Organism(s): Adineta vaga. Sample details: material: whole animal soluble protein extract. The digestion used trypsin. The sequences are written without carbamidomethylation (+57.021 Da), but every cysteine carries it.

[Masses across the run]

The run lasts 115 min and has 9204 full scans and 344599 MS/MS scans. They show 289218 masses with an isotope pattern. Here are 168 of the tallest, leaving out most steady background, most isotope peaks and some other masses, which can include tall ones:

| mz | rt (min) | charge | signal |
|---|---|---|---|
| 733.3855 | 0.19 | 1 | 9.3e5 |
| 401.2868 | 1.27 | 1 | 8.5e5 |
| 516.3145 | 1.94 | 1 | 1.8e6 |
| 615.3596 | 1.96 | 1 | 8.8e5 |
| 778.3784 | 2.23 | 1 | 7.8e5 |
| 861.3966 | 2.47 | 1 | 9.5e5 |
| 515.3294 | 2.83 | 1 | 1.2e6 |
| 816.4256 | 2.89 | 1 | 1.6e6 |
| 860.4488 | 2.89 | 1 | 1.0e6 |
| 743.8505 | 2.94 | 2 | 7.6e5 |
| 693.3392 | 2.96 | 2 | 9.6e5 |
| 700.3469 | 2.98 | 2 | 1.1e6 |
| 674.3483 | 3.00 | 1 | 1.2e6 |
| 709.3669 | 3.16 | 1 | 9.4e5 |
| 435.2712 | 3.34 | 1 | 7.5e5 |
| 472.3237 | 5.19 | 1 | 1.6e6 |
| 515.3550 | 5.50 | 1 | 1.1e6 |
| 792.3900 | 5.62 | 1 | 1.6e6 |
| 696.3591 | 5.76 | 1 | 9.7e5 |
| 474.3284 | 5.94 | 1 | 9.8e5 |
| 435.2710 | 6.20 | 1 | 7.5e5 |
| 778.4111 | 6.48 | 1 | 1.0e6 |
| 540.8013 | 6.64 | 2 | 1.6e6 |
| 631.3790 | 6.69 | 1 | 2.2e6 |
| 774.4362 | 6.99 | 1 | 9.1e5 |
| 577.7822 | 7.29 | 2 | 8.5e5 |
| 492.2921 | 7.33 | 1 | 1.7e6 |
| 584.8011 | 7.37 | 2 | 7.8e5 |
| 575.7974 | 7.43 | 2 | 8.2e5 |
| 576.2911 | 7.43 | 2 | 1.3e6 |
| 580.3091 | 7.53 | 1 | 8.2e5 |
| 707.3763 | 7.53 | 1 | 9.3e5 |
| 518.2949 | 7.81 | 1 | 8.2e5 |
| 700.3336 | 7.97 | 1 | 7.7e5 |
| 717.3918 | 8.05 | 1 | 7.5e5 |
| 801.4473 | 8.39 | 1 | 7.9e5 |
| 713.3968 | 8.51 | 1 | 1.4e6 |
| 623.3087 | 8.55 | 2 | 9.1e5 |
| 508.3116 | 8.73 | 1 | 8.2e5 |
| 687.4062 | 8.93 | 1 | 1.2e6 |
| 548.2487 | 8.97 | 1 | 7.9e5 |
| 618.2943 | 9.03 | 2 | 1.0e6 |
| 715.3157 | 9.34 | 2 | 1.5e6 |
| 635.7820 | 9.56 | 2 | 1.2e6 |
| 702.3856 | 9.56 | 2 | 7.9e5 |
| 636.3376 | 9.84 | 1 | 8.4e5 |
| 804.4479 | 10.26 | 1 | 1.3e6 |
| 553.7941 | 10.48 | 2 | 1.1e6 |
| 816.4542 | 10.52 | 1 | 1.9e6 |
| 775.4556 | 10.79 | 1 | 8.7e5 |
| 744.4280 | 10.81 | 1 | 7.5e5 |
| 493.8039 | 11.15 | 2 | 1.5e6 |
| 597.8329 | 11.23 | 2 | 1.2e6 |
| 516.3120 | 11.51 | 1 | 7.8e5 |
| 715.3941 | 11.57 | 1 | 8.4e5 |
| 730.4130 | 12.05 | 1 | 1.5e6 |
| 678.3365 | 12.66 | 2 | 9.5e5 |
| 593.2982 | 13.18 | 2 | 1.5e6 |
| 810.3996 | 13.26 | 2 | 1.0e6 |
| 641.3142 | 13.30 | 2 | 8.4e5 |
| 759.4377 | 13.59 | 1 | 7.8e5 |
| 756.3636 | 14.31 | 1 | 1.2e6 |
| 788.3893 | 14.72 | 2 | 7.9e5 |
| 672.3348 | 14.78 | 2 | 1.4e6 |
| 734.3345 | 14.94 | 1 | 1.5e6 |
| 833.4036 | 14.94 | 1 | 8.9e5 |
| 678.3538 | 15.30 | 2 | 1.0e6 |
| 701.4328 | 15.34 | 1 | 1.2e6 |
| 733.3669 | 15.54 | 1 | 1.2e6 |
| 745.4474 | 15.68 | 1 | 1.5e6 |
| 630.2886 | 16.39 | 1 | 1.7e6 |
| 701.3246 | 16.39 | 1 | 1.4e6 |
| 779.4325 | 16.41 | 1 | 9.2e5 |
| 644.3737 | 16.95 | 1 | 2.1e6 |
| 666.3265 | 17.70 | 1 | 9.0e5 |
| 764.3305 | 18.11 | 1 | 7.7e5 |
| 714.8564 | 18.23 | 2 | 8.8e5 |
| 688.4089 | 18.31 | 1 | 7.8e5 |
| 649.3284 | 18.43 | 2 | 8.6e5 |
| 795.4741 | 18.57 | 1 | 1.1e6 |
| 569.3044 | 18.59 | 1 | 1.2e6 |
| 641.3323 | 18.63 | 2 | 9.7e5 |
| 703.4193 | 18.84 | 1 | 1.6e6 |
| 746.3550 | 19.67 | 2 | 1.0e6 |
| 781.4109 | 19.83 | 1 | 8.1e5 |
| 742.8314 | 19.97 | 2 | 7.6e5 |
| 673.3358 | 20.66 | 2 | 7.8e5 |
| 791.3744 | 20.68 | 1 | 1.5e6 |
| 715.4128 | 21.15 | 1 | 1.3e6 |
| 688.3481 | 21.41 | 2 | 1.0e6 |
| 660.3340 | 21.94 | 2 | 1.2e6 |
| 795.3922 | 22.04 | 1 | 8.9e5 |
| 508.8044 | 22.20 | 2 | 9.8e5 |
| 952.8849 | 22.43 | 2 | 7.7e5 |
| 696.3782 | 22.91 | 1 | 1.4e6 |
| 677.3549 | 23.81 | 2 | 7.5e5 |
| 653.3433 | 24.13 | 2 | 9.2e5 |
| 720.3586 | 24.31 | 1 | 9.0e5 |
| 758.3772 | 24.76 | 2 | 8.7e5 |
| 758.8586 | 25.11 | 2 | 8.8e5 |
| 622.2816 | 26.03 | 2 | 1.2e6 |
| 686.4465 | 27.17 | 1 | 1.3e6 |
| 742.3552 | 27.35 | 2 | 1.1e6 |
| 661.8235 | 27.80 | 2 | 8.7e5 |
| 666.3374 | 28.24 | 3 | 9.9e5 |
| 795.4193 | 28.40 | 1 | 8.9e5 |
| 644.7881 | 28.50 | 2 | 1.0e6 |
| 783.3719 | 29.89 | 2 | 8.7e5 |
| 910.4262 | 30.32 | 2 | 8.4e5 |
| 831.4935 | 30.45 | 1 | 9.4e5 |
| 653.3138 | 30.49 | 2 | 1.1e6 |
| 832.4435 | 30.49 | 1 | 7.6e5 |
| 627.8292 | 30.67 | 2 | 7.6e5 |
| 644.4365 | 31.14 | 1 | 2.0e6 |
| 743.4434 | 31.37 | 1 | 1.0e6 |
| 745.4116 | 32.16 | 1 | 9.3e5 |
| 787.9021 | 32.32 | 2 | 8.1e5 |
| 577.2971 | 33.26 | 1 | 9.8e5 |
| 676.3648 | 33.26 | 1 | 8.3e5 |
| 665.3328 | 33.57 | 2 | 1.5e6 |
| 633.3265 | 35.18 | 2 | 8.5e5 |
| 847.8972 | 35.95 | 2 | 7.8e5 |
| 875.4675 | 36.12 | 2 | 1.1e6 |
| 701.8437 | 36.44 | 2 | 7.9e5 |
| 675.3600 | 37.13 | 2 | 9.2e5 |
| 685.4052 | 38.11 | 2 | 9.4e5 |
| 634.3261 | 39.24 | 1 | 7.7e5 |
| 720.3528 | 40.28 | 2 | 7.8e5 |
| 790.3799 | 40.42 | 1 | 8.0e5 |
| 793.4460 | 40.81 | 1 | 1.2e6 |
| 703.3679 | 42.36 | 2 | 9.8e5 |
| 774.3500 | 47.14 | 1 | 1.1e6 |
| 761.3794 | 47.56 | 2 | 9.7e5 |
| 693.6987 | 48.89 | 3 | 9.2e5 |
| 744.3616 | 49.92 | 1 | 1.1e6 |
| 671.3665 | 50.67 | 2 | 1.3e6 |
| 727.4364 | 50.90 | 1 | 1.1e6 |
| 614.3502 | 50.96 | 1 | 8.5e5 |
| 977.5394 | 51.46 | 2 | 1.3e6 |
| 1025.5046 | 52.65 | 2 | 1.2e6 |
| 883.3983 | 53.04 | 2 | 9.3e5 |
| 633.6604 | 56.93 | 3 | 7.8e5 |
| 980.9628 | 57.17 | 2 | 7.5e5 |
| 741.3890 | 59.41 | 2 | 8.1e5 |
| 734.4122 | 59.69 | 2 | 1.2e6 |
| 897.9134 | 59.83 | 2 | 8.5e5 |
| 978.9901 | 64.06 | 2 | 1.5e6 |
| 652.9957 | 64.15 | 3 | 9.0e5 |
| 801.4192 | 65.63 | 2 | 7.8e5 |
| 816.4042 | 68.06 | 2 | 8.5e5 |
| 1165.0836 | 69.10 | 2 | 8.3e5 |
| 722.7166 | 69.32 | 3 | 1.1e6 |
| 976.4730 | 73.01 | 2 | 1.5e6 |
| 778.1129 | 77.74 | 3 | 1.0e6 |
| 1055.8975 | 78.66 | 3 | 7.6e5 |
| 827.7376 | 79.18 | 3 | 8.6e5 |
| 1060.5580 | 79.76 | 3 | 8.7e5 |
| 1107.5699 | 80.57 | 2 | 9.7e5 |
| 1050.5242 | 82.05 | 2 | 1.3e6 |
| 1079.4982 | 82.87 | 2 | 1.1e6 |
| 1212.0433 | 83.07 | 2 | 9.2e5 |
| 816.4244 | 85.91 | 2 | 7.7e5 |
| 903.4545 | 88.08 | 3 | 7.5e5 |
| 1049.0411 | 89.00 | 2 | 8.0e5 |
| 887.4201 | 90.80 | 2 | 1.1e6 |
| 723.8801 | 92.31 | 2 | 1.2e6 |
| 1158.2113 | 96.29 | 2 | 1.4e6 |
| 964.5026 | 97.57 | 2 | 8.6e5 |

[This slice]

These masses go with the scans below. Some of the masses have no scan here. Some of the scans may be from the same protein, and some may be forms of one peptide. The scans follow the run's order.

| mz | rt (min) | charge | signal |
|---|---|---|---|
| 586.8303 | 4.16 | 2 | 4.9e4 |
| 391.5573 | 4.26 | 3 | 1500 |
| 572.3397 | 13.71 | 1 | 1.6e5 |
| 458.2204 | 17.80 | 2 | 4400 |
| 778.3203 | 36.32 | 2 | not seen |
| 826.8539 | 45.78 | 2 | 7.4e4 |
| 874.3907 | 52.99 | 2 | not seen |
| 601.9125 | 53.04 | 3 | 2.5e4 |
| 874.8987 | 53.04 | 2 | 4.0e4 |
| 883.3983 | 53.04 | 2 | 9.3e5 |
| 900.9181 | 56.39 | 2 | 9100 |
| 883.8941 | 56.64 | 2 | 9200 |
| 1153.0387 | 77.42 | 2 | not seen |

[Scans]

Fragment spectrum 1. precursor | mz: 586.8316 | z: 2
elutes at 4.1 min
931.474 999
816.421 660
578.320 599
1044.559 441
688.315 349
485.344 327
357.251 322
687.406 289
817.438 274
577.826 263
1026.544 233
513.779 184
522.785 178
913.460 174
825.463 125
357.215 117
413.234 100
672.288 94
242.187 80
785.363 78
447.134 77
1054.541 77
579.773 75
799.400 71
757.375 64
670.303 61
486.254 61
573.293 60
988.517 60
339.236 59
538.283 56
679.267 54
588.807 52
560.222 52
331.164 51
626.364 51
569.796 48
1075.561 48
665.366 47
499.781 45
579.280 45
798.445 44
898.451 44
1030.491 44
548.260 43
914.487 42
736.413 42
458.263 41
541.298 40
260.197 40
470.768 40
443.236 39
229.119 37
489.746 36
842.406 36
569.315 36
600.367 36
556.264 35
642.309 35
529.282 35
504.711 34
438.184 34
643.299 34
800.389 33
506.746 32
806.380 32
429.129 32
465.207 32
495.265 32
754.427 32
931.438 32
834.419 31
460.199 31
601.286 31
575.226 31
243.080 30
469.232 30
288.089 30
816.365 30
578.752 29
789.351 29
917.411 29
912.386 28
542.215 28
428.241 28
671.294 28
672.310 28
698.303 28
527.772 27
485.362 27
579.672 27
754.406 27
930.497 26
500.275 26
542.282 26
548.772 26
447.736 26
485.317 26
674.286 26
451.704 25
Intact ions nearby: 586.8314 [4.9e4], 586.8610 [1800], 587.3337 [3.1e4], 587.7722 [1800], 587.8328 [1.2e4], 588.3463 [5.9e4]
Peptide call: KIDESDKPLK (secure)
Annotation: 260.197 -> y2, 357.251 -> y3, 485.344 -> y4, 600.367 -> y5, 687.406 -> y6, 931.474 -> y8, 1044.559 -> y9, 522.785 -> y9^2, 242.187 -> b2, 357.215 -> b3, 486.254 -> b4, 573.293 -> b5, 688.315 -> b6, 816.421 -> b7, 913.460 -> b8, 1026.544 -> b9, 513.779 -> b9^2, 798.445 -> y7-18, 469.232 -> b4-17, 556.264 -> b5-17, 670.303 -> b6-18, 671.294 -> b6-17, 458.263 -> a4, 577.826 -> precursor-18^2, 578.320 -> precursor-17^2, 229.119 -> int ID, 331.164 -> int SDK, 447.134 -> int DESD

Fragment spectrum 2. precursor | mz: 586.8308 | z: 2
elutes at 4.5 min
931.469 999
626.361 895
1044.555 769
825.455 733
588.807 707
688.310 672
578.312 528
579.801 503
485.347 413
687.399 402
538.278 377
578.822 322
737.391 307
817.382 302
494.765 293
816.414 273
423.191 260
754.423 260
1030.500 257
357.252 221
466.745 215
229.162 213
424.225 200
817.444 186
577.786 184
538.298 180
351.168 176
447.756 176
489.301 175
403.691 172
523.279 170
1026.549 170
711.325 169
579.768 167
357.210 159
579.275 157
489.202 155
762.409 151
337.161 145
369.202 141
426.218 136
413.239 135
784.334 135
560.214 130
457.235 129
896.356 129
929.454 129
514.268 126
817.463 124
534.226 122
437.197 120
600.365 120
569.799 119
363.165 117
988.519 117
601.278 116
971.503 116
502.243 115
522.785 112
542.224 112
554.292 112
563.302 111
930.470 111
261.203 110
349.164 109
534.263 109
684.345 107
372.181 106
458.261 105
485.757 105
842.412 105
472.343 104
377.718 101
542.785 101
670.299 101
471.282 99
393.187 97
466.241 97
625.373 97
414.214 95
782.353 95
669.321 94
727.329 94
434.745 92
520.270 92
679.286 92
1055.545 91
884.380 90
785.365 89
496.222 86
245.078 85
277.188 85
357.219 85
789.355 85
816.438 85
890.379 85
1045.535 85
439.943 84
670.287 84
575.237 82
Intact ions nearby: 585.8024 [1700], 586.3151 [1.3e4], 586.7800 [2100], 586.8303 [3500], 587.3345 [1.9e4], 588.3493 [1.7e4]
Same precursor as scan 1 and at about the same time. The peaks in common include that scan's b9, y3, y4, y5, y6, y8, y9 and y9^2.
Peptide call: KIDESDKPLK (secure)
Annotation: 357.252 -> y3, 485.347 -> y4, 600.365 -> y5, 687.399 -> y6, 816.438 -> y7, 931.469 -> y8, 466.241 -> y8^2, 1044.555 -> y9, 522.785 -> y9^2, 357.210 -> b3, 688.310 -> b6, 816.414 -> b7, 457.235 -> b8^2, 1026.549 -> b9, 514.268 -> y9-17^2, 670.299 -> b6-18, 578.312 -> precursor-17^2

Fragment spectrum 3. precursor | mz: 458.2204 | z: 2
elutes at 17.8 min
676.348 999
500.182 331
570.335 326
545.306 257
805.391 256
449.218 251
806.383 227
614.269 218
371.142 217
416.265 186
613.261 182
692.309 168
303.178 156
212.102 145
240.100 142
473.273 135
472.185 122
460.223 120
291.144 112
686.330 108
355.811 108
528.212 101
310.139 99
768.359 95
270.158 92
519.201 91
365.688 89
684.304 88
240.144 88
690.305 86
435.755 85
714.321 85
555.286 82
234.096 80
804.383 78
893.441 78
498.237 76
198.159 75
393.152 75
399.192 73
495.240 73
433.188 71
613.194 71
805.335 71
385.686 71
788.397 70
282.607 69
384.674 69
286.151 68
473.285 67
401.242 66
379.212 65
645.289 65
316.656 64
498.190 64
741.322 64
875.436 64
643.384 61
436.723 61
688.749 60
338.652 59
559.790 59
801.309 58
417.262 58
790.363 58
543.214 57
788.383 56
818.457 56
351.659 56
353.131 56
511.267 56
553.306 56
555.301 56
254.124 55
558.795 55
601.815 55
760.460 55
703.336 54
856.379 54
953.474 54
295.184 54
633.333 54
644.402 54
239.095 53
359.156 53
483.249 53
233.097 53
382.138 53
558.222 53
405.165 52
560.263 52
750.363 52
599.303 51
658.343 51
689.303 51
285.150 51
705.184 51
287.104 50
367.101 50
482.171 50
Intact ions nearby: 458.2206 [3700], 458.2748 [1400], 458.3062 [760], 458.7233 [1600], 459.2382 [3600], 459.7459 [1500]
Peptide call: [Gln->pyro-Glu]-QQMELQR (uncertain)
Annotation: 303.178 -> y2, 416.265 -> y3, 545.306 -> y4, 676.348 -> y5, 240.100 -> b2, 371.142 -> b3, 500.182 -> b4, 613.261 -> b5, 741.322 -> b6, 286.151 -> y2-17, 658.343 -> y5-18, 353.131 -> b3-18, 482.171 -> b4-18, 212.102 -> a2, 472.185 -> a4, 449.218 -> precursor-18^2

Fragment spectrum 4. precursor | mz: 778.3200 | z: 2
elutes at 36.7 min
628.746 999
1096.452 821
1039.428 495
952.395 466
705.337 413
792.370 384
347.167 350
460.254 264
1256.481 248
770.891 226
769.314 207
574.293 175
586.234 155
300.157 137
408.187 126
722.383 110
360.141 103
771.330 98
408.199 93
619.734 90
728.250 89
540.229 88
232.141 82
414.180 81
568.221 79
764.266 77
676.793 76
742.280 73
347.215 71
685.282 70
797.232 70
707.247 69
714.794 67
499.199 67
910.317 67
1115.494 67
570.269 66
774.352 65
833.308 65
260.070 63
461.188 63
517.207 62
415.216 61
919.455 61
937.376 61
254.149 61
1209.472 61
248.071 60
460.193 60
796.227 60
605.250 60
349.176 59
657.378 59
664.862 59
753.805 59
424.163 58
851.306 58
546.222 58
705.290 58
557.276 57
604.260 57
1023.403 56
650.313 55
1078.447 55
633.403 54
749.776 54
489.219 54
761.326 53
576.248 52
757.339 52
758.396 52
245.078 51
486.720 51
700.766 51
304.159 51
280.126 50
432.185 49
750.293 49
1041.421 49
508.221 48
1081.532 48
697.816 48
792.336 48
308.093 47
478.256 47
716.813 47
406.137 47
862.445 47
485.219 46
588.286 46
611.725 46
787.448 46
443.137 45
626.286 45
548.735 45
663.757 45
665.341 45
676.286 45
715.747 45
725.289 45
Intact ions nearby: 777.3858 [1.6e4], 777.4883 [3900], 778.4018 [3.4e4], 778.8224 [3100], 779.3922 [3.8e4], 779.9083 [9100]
Peptide call: EGICGSCSMNIDGR (secure)
Annotation: 232.141 -> y2, 347.167 -> y3, 460.254 -> y4, 574.293 -> y5, 705.337 -> y6, 792.370 -> y7, 952.395 -> y8, 1039.428 -> y9, 1096.452 -> y10, 548.735 -> y10^2, 1256.481 -> y11, 628.746 -> y11^2, 685.282 -> y12^2, 300.157 -> b3, 460.193 -> b4, 517.207 -> b5, 764.266 -> b7, 851.306 -> b8, 1209.472 -> b11, 557.276 -> y5-17, 774.352 -> y7-18, 1078.447 -> y10-18, 619.734 -> y11-18^2, 676.286 -> y12-18^2, 705.290 -> y13-17^2, 499.199 -> b5-18, 586.234 -> b6-18, 769.314 -> precursor-18^2, 248.071 -> int SC

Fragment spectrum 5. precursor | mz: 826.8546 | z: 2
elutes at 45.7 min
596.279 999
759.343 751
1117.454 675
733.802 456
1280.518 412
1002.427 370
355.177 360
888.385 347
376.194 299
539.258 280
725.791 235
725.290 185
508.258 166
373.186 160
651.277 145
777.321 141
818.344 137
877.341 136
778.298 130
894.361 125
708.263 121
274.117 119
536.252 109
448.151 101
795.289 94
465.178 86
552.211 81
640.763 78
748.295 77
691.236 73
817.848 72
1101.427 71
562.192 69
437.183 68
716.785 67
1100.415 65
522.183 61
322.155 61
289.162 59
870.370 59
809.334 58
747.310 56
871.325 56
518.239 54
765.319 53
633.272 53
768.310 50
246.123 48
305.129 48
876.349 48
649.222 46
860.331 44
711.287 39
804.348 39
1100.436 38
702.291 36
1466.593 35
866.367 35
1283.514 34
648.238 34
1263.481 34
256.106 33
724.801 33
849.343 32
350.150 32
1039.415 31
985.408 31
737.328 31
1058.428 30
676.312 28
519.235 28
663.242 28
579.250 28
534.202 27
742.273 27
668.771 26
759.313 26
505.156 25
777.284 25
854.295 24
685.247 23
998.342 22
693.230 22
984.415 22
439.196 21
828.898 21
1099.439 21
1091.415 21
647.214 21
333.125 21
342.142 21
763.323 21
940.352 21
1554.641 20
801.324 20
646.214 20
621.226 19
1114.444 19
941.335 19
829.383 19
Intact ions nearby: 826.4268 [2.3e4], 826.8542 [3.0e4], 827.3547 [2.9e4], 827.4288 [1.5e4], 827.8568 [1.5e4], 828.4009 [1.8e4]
Peptide call: VSWYDNEYGYSNR (secure)
Annotation: 289.162 -> y2, 376.194 -> y3, 539.258 -> y4, 596.279 -> y5, 759.343 -> y6, 888.385 -> y7, 1002.427 -> y8, 1117.454 -> y9, 1280.518 -> y10, 640.763 -> y10^2, 1466.593 -> y11, 733.802 -> y11^2, 777.321 -> y12^2, 373.186 -> b3, 536.252 -> b4, 651.277 -> b5, 765.319 -> b6, 894.361 -> b7, 1114.444 -> b9, 579.250 -> y5-17, 870.370 -> y7-18, 984.415 -> y8-18, 985.408 -> y8-17, 1099.439 -> y9-18, 1100.436 -> y9-17, 1263.481 -> y10-17, 724.801 -> y11-18^2, 725.290 -> y11-17^2, 768.310 -> y12-18^2, 355.177 -> b3-18, 518.239 -> b4-18, 633.272 -> b5-18, 747.310 -> b6-18, 748.295 -> b6-17, 876.349 -> b7-18, 877.341 -> b7-17, 1039.415 -> b8-18, 508.258 -> a4, 737.328 -> a6, 866.367 -> a7, 817.848 -> precursor-18^2, 818.344 -> precursor-17^2, 246.123 -> int SW-28, 256.106 -> int SW-18, 274.117 -> int SW, 322.155 -> int WY-28, 350.150 -> int WY, 437.183 -> int SWY, 465.178 -> int WYD, 522.183 -> int YDNE, 552.211 -> int SWYD, 725.791 -> y11-17^2 M+1

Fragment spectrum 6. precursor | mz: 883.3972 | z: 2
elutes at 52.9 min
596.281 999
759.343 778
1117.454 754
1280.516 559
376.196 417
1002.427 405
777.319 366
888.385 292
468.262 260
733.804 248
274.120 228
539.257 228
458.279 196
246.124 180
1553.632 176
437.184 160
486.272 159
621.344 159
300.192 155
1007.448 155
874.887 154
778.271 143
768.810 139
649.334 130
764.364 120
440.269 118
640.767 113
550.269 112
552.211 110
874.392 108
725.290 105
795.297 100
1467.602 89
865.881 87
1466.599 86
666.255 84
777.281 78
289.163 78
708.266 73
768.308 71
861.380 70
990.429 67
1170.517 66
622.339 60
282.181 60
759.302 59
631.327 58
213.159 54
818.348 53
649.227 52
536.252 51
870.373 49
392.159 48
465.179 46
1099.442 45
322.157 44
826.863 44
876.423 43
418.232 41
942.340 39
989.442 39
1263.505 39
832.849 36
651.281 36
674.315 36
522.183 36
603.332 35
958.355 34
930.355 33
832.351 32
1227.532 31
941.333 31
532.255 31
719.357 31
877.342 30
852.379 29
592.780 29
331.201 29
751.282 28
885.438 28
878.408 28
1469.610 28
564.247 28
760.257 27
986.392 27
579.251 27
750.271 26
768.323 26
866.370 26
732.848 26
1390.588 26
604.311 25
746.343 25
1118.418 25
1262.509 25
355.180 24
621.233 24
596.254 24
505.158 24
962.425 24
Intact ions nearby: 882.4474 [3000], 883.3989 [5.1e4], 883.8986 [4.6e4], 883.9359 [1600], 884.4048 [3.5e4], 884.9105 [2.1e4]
Compared with scan 5, this peptide measures about 113.09 Da heavier. Recurring here: that scan's y7, y8, y9, y10, y10^2, y11, y11^2 and y12^2. Moved by the same mass: scan 5's b3 to 486.272 (b4 here), b4 to 649.334 (b5 here), b5 to 764.364 (b6 here), b6 to 878.408 (b7 here), b7 to 1007.448 (b8 here).
Peptide call: LVSWYDNEYGYSNR (secure)
Annotation: 289.163 -> y2, 376.196 -> y3, 539.257 -> y4, 596.281 -> y5, 759.343 -> y6, 888.385 -> y7, 1002.427 -> y8, 1117.454 -> y9, 1280.516 -> y10, 640.767 -> y10^2, 1466.599 -> y11, 733.804 -> y11^2, 1553.632 -> y12, 777.319 -> y12^2, 826.863 -> y13^2, 213.159 -> b2, 300.192 -> b3, 486.272 -> b4, 649.334 -> b5, 764.364 -> b6, 878.408 -> b7, 1007.448 -> b8, 1170.517 -> b9, 1227.532 -> b10, 1390.588 -> b11, 579.251 -> y5-17, 870.373 -> y7-18, 1099.442 -> y9-18, 1262.509 -> y10-18, 1263.505 -> y10-17, 725.290 -> y11-17^2, 768.308 -> y12-18^2, 768.810 -> y12-17^2, 818.348 -> y13-17^2, 282.181 -> b3-18, 468.262 -> b4-18, 631.327 -> b5-18, 861.380 -> b7-17, 989.442 -> b8-18, 990.429 -> b8-17, 458.279 -> a4, 621.344 -> a5, 874.392 -> precursor-18^2, 874.887 -> precursor-17^2, 246.124 -> int SW-28, 274.120 -> int SW, 437.184 -> int SWY, 465.179 -> int WYD, 522.183 -> int YDNE, 536.252 -> int VSWY, 552.211 -> int SWYD, 1467.602 -> y11 M+1

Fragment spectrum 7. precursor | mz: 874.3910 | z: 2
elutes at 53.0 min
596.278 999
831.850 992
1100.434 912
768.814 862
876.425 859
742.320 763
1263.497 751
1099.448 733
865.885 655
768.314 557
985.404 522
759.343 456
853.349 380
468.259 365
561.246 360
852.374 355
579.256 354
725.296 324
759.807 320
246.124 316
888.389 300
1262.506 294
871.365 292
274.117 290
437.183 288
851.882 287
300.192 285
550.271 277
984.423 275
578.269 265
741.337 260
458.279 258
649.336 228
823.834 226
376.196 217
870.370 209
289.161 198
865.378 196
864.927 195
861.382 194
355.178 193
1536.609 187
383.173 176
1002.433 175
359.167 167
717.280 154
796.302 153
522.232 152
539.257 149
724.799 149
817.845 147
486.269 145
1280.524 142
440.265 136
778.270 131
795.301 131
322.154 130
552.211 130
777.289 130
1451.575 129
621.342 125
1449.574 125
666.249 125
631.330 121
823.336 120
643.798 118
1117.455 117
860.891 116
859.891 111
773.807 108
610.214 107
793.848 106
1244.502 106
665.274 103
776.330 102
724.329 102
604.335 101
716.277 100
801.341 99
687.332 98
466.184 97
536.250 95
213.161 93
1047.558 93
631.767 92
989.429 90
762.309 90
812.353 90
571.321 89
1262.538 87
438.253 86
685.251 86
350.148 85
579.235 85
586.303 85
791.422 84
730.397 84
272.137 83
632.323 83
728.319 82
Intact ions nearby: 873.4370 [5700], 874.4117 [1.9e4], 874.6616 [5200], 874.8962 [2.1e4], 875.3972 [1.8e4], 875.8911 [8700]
Peptide call: none found

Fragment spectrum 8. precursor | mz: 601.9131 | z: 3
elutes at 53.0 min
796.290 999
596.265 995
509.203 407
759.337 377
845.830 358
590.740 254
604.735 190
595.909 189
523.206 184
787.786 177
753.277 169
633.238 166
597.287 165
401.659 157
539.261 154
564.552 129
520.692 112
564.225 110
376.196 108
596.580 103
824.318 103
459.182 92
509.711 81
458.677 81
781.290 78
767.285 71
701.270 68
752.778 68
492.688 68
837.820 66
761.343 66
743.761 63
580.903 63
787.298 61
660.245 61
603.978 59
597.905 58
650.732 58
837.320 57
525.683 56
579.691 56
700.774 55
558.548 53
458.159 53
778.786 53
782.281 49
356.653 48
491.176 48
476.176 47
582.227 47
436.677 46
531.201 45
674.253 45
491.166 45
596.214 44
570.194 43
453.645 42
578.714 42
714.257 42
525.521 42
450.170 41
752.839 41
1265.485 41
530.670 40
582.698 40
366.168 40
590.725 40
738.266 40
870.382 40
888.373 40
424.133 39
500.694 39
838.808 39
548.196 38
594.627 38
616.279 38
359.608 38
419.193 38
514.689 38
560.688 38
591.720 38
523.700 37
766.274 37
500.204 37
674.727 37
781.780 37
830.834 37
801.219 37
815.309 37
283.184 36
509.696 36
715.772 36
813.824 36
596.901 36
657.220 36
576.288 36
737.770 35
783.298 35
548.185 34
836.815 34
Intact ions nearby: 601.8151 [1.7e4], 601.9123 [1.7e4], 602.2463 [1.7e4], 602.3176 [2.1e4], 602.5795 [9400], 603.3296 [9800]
Compared with scan 6, this peptide measures about 37.94 Da heavier. Shared peaks include that scan's y3, y4 and y6. Moved by the same mass, divided by the ion's charge: that scan's b10 to 1265.485, y11^2 to 752.778, y12^2 to 796.290, y13^2 to 845.830.
Peptide call: LVSWYDNEYGYSNR, carrying a calcium ion in place of two protons (+37.947 Da) at an undetermined site (probable)
Annotation: 376.196 -> y3, 539.261 -> y4, 759.337 -> y6, 752.778 -> y11^2, 796.290 -> y12^2, 531.201 -> y12^3, 845.830 -> y13^2, 564.225 -> y13^3, 1265.485 -> b10, 870.382 -> y7-18, 650.732 -> y10-18^2, 743.761 -> y11-18^2, 787.298 -> y12-18^2, 787.786 -> y12-17^2, 836.815 -> y13-18^2, 837.320 -> y13-17^2, 595.909 -> precursor-18^3, 837.820 -> y13-17^2 M+1

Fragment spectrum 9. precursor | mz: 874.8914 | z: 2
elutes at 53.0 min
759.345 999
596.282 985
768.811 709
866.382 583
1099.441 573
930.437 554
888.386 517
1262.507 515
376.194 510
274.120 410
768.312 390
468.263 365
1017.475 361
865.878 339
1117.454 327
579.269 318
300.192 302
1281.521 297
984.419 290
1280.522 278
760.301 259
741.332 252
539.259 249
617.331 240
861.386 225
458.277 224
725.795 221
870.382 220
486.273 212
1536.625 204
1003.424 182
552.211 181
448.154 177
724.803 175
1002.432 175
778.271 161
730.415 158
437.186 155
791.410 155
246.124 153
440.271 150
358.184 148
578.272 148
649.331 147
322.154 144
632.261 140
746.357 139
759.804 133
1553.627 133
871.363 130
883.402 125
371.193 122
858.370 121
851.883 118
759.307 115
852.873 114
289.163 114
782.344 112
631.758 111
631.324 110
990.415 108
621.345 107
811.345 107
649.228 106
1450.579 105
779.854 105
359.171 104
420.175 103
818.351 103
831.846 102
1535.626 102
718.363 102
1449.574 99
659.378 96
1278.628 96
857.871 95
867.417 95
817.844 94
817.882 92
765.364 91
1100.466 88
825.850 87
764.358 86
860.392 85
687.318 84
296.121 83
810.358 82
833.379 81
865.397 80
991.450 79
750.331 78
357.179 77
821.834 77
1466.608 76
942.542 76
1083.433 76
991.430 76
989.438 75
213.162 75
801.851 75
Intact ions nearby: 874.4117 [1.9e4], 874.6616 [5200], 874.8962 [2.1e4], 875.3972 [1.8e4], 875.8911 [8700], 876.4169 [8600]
Peptide call: not identified

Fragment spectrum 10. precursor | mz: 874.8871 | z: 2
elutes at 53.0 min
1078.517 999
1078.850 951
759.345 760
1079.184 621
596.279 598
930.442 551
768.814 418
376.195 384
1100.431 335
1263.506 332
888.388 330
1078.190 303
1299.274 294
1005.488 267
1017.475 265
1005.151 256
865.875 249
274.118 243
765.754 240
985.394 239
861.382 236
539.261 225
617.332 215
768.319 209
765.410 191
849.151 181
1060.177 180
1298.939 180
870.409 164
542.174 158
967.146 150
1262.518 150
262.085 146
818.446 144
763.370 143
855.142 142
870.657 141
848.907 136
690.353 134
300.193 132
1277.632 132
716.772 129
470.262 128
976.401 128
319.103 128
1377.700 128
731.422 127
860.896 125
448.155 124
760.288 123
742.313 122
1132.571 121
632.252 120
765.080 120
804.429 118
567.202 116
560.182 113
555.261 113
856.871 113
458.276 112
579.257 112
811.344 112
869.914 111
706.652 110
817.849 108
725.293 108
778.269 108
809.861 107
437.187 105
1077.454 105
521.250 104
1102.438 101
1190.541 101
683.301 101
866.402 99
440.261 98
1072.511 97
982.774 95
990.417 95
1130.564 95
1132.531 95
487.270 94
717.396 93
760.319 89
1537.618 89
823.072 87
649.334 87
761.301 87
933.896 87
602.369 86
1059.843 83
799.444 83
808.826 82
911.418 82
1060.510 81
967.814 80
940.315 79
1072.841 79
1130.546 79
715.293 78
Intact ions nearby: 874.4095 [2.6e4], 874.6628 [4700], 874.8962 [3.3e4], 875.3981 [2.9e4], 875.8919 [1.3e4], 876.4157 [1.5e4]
Relative to scan 6, this peptide measures about 17.02 Da lighter. Shared peaks include that scan's b3, b5, y3, y4, y5, y6 and y7. Moved by the same mass: scan 6's b7 to 861.382, b8 to 990.417, y8 to 985.394, y9 to 1100.431, y10 to 1263.506.
Peptide call: LVSWYDN[Ammonia-loss]EYGYSNR (favoured)
Annotation: 376.195 -> y3, 539.261 -> y4, 596.279 -> y5, 759.345 -> y6, 888.388 -> y7, 985.394 -> y8, 1100.431 -> y9, 1263.506 -> y10, 632.252 -> y10^2, 725.293 -> y11^2, 768.814 -> y12^2, 300.193 -> b3, 649.334 -> b5, 861.382 -> b7, 990.417 -> b8, 521.250 -> y4-18, 579.257 -> y5-17, 742.313 -> y6-17, 716.772 -> y11-17^2, 760.288 -> y12-17^2, 865.875 -> precursor-18^2, 437.187 -> int SWY

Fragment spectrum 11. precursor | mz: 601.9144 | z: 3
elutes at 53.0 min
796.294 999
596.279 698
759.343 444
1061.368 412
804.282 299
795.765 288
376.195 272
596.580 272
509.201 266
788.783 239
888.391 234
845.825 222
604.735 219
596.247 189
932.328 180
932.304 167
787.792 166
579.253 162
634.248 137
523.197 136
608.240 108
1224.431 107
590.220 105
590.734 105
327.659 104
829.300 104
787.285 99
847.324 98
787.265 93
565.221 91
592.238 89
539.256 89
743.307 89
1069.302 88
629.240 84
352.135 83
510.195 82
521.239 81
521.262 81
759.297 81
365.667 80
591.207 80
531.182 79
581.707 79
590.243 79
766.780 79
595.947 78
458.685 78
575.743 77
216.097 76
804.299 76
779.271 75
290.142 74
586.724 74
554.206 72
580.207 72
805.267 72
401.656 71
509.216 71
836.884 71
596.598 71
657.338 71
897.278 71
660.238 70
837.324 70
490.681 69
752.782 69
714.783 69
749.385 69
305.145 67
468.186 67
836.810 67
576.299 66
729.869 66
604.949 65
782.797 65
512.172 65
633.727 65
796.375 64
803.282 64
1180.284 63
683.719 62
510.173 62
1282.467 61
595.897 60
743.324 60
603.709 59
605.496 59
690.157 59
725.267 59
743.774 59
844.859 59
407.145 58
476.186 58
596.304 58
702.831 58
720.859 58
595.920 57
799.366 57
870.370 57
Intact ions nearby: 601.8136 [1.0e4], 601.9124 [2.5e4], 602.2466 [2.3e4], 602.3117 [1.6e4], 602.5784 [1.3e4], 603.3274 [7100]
Same precursor as scan 8 and at about the same time. Recurring here: that scan's y3, y4, y6, y11^2, y12^2 and y13^2.
Peptide call: LVSWYDNEYGYSNR with a calcium ion in place of two protons (+37.947 Da); the site is not settled (probable)
Annotation: 376.195 -> y3, 539.256 -> y4, 596.279 -> y5, 759.343 -> y6, 888.391 -> y7, 752.782 -> y11^2, 796.294 -> y12^2, 845.825 -> y13^2, 521.239 -> y4-18, 579.253 -> y5-17, 870.370 -> y7-18, 743.774 -> y11-18^2, 787.285 -> y12-18^2, 787.792 -> y12-17^2, 836.810 -> y13-18^2, 837.324 -> y13-17^2, 595.920 -> precursor-18^3, 596.247 -> precursor-17^3, 596.580 -> precursor-17^3 M+1

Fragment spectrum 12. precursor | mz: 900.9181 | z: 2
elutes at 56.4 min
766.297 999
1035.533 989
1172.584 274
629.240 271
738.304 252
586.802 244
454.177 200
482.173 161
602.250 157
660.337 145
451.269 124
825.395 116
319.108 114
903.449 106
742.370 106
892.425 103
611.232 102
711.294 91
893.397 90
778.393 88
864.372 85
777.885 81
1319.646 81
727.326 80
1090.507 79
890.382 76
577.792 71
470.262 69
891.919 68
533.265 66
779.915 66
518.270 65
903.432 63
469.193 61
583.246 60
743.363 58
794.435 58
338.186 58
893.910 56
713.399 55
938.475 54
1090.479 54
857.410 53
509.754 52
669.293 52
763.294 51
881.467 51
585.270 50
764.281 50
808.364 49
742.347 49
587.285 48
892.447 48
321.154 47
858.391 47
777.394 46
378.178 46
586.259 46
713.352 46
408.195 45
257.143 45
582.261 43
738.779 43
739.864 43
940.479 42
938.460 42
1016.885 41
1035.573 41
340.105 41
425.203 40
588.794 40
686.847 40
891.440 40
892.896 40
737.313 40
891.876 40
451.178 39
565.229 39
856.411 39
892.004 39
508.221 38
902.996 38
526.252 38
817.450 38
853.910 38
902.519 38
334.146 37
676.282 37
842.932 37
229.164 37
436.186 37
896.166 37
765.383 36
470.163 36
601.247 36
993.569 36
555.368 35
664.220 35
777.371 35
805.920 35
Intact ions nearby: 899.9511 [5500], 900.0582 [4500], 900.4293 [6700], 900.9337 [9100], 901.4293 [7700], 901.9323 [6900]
Peptide call: SCAYFHPINMEIYR (secure)
Annotation: 338.186 -> y2, 451.269 -> y3, 825.395 -> y6, 938.475 -> y7, 1035.533 -> y8, 518.270 -> y8^2, 1172.584 -> y9, 586.802 -> y9^2, 1319.646 -> y10, 660.337 -> y10^2, 777.371 -> y12^2, 857.410 -> y13^2, 319.108 -> b3, 482.173 -> b4, 629.240 -> b5, 766.297 -> b6, 1090.479 -> b9, 321.154 -> y2-17, 808.364 -> y6-17, 509.754 -> y8-17^2, 577.792 -> y9-18^2, 611.232 -> b5-18, 602.250 -> b10-18^2, 454.177 -> a4, 601.247 -> a5, 738.304 -> a6, 891.919 -> precursor-18^2, 585.270 -> int PINME, 892.425 -> precursor-18^2 M+1

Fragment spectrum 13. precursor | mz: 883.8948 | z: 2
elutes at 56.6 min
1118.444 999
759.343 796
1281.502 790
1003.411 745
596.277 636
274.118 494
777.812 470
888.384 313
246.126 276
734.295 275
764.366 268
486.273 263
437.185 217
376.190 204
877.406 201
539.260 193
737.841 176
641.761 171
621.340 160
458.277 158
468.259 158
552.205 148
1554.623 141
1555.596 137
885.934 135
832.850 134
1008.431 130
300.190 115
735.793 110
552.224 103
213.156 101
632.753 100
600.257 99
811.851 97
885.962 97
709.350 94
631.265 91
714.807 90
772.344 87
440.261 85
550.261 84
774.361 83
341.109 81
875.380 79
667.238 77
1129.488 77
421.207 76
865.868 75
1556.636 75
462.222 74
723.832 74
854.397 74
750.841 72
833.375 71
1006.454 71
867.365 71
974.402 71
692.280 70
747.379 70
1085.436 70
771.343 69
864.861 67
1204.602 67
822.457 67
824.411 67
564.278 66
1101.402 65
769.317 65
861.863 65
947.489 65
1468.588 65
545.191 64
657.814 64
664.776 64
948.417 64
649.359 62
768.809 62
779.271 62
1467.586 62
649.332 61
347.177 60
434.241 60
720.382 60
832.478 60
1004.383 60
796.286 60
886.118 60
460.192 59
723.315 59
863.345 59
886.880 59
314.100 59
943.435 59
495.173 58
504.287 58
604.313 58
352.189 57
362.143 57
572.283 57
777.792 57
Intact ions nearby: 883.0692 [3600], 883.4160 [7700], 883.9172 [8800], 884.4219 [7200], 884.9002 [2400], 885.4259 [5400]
Compared with scan 6, the neutral mass is about 1.00 Da heavier. The peaks in common include that scan's b4, b5, b6, y3, y4, y5, y6 and y7. Shifted by that mass: that scan's b8 to 1008.431, y8 to 1003.411, y9 to 1118.444, y10 to 1281.502, y11 to 1467.586.
Peptide call: LVSWYDN[Deamidated]EYGYSNR (secure)
Annotation: 376.190 -> y3, 539.260 -> y4, 596.277 -> y5, 759.343 -> y6, 888.384 -> y7, 1003.411 -> y8, 1118.444 -> y9, 1281.502 -> y10, 1467.586 -> y11, 734.295 -> y11^2, 1554.623 -> y12, 777.812 -> y12^2, 213.156 -> b2, 300.190 -> b3, 486.273 -> b4, 649.332 -> b5, 764.366 -> b6, 1008.431 -> b8, 1101.402 -> y9-17, 632.753 -> y10-17^2, 768.809 -> y12-18^2, 468.259 -> b4-18, 458.277 -> a4, 621.340 -> a5, 875.380 -> precursor-17^2, 246.126 -> int SW-28, 274.118 -> int SW, 437.185 -> int SWY, 552.205 -> int SWYD, 769.317 -> y12-18^2 M+1, 1468.588 -> y11 M+1

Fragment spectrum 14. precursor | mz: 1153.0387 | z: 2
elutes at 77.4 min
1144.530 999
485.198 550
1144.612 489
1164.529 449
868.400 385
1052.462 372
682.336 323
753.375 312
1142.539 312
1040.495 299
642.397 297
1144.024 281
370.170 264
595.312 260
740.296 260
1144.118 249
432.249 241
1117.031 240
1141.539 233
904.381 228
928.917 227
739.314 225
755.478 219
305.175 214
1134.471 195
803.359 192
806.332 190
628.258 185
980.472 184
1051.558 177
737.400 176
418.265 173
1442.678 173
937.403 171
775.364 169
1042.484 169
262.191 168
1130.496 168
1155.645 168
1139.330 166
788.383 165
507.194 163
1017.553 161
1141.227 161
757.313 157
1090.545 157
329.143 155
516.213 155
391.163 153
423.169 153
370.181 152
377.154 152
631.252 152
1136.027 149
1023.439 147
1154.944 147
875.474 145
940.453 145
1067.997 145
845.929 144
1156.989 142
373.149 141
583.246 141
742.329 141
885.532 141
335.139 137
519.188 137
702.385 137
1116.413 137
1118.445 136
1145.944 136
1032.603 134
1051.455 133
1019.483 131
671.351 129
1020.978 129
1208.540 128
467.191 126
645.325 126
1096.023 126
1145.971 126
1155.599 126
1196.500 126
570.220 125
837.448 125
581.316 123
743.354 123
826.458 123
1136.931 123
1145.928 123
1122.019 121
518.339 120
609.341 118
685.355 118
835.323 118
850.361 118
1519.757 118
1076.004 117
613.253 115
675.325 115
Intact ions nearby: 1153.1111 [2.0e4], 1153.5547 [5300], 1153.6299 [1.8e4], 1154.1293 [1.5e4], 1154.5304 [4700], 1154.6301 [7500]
Peptide call: GPDTNGSQFFITTADASYLDGK (secure)
Annotation: 432.249 -> y4, 595.312 -> y5, 682.336 -> y6, 753.375 -> y7, 868.400 -> y8, 1040.495 -> y10, 1141.539 -> y11, 1076.004 -> y20^2, 485.198 -> b5, 757.313 -> b8, 904.381 -> b9, 1051.455 -> b10, 1164.529 -> b11, 467.191 -> b5-18, 739.314 -> b8-18, 740.296 -> b8-17, 1144.024 -> precursor-18^2, 1144.530 -> precursor-17^2, 1142.539 -> y11 M+1

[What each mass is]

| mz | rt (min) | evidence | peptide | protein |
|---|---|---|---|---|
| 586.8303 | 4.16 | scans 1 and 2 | KIDESDKPLK | Succinate dehydrogenase [ubiquinone] iron-sulfur subunit, mitochondrial (A0A813UQQ9) |
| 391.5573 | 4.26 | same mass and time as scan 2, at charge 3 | KIDESDKPLK | Succinate dehydrogenase [ubiquinone] iron-sulfur subunit, mitochondrial (A0A813UQQ9) |
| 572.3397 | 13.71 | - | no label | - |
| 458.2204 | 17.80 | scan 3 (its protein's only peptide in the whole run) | [Gln->pyro-Glu]-QQMELQR (uncertain) | Uncharacterized protein (A0A814F171), if the peptide is right (rests on one peptide) |
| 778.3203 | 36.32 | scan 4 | EGICGSCSMNIDGR | Succinate dehydrogenase [ubiquinone] iron-sulfur subunit, mitochondrial (A0A813UQQ9) |
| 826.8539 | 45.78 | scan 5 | VSWYDNEYGYSNR | Glyceraldehyde-3-phosphate dehydrogenase (A0A814G483) |
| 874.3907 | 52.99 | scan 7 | no label | - |
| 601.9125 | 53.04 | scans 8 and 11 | LVSWYDNEYGYSNR, carrying a calcium ion in place of two protons (+37.947 Da) at an undetermined site | Glyceraldehyde-3-phosphate dehydrogenase (A0A814G483) |
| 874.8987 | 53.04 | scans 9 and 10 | LVSWYDN[Ammonia-loss]EYGYSNR (uncertain) | Glyceraldehyde-3-phosphate dehydrogenase (A0A814G483), if the peptide is right |
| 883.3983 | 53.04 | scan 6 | LVSWYDNEYGYSNR | Glyceraldehyde-3-phosphate dehydrogenase (A0A814G483) |
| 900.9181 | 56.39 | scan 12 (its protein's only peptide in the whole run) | SCAYFHPINMEIYR | RAP domain-containing protein (A0A819RNE5) (rests on one peptide) |
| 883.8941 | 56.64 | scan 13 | LVSWYDN[Deamidated]EYGYSNR | Glyceraldehyde-3-phosphate dehydrogenase (A0A814G483) |
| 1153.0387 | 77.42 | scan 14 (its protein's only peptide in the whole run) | GPDTNGSQFFITTADASYLDGK | peptidylprolyl isomerase (A0A814C623) (rests on one peptide) |

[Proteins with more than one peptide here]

- Scans 1, 2 and 4: 2 peptides of Succinate dehydrogenase [ubiquinone] iron-sulfur subunit, mitochondrial (EDS130_LOCUS6299, A0A813UQQ9, Adineta ricciae). These scans cover residues 1655-1668 and 1676-1685 of its 1848 residues.
- Scans 5, 6, 8, 11 and 13: 2 peptides of Glyceraldehyde-3-phosphate dehydrogenase (EDS130_LOCUS20354, A0A814G483, Adineta ricciae). These scans cover residues 311-324 of its 339 residues. Scan 10 may belong here too.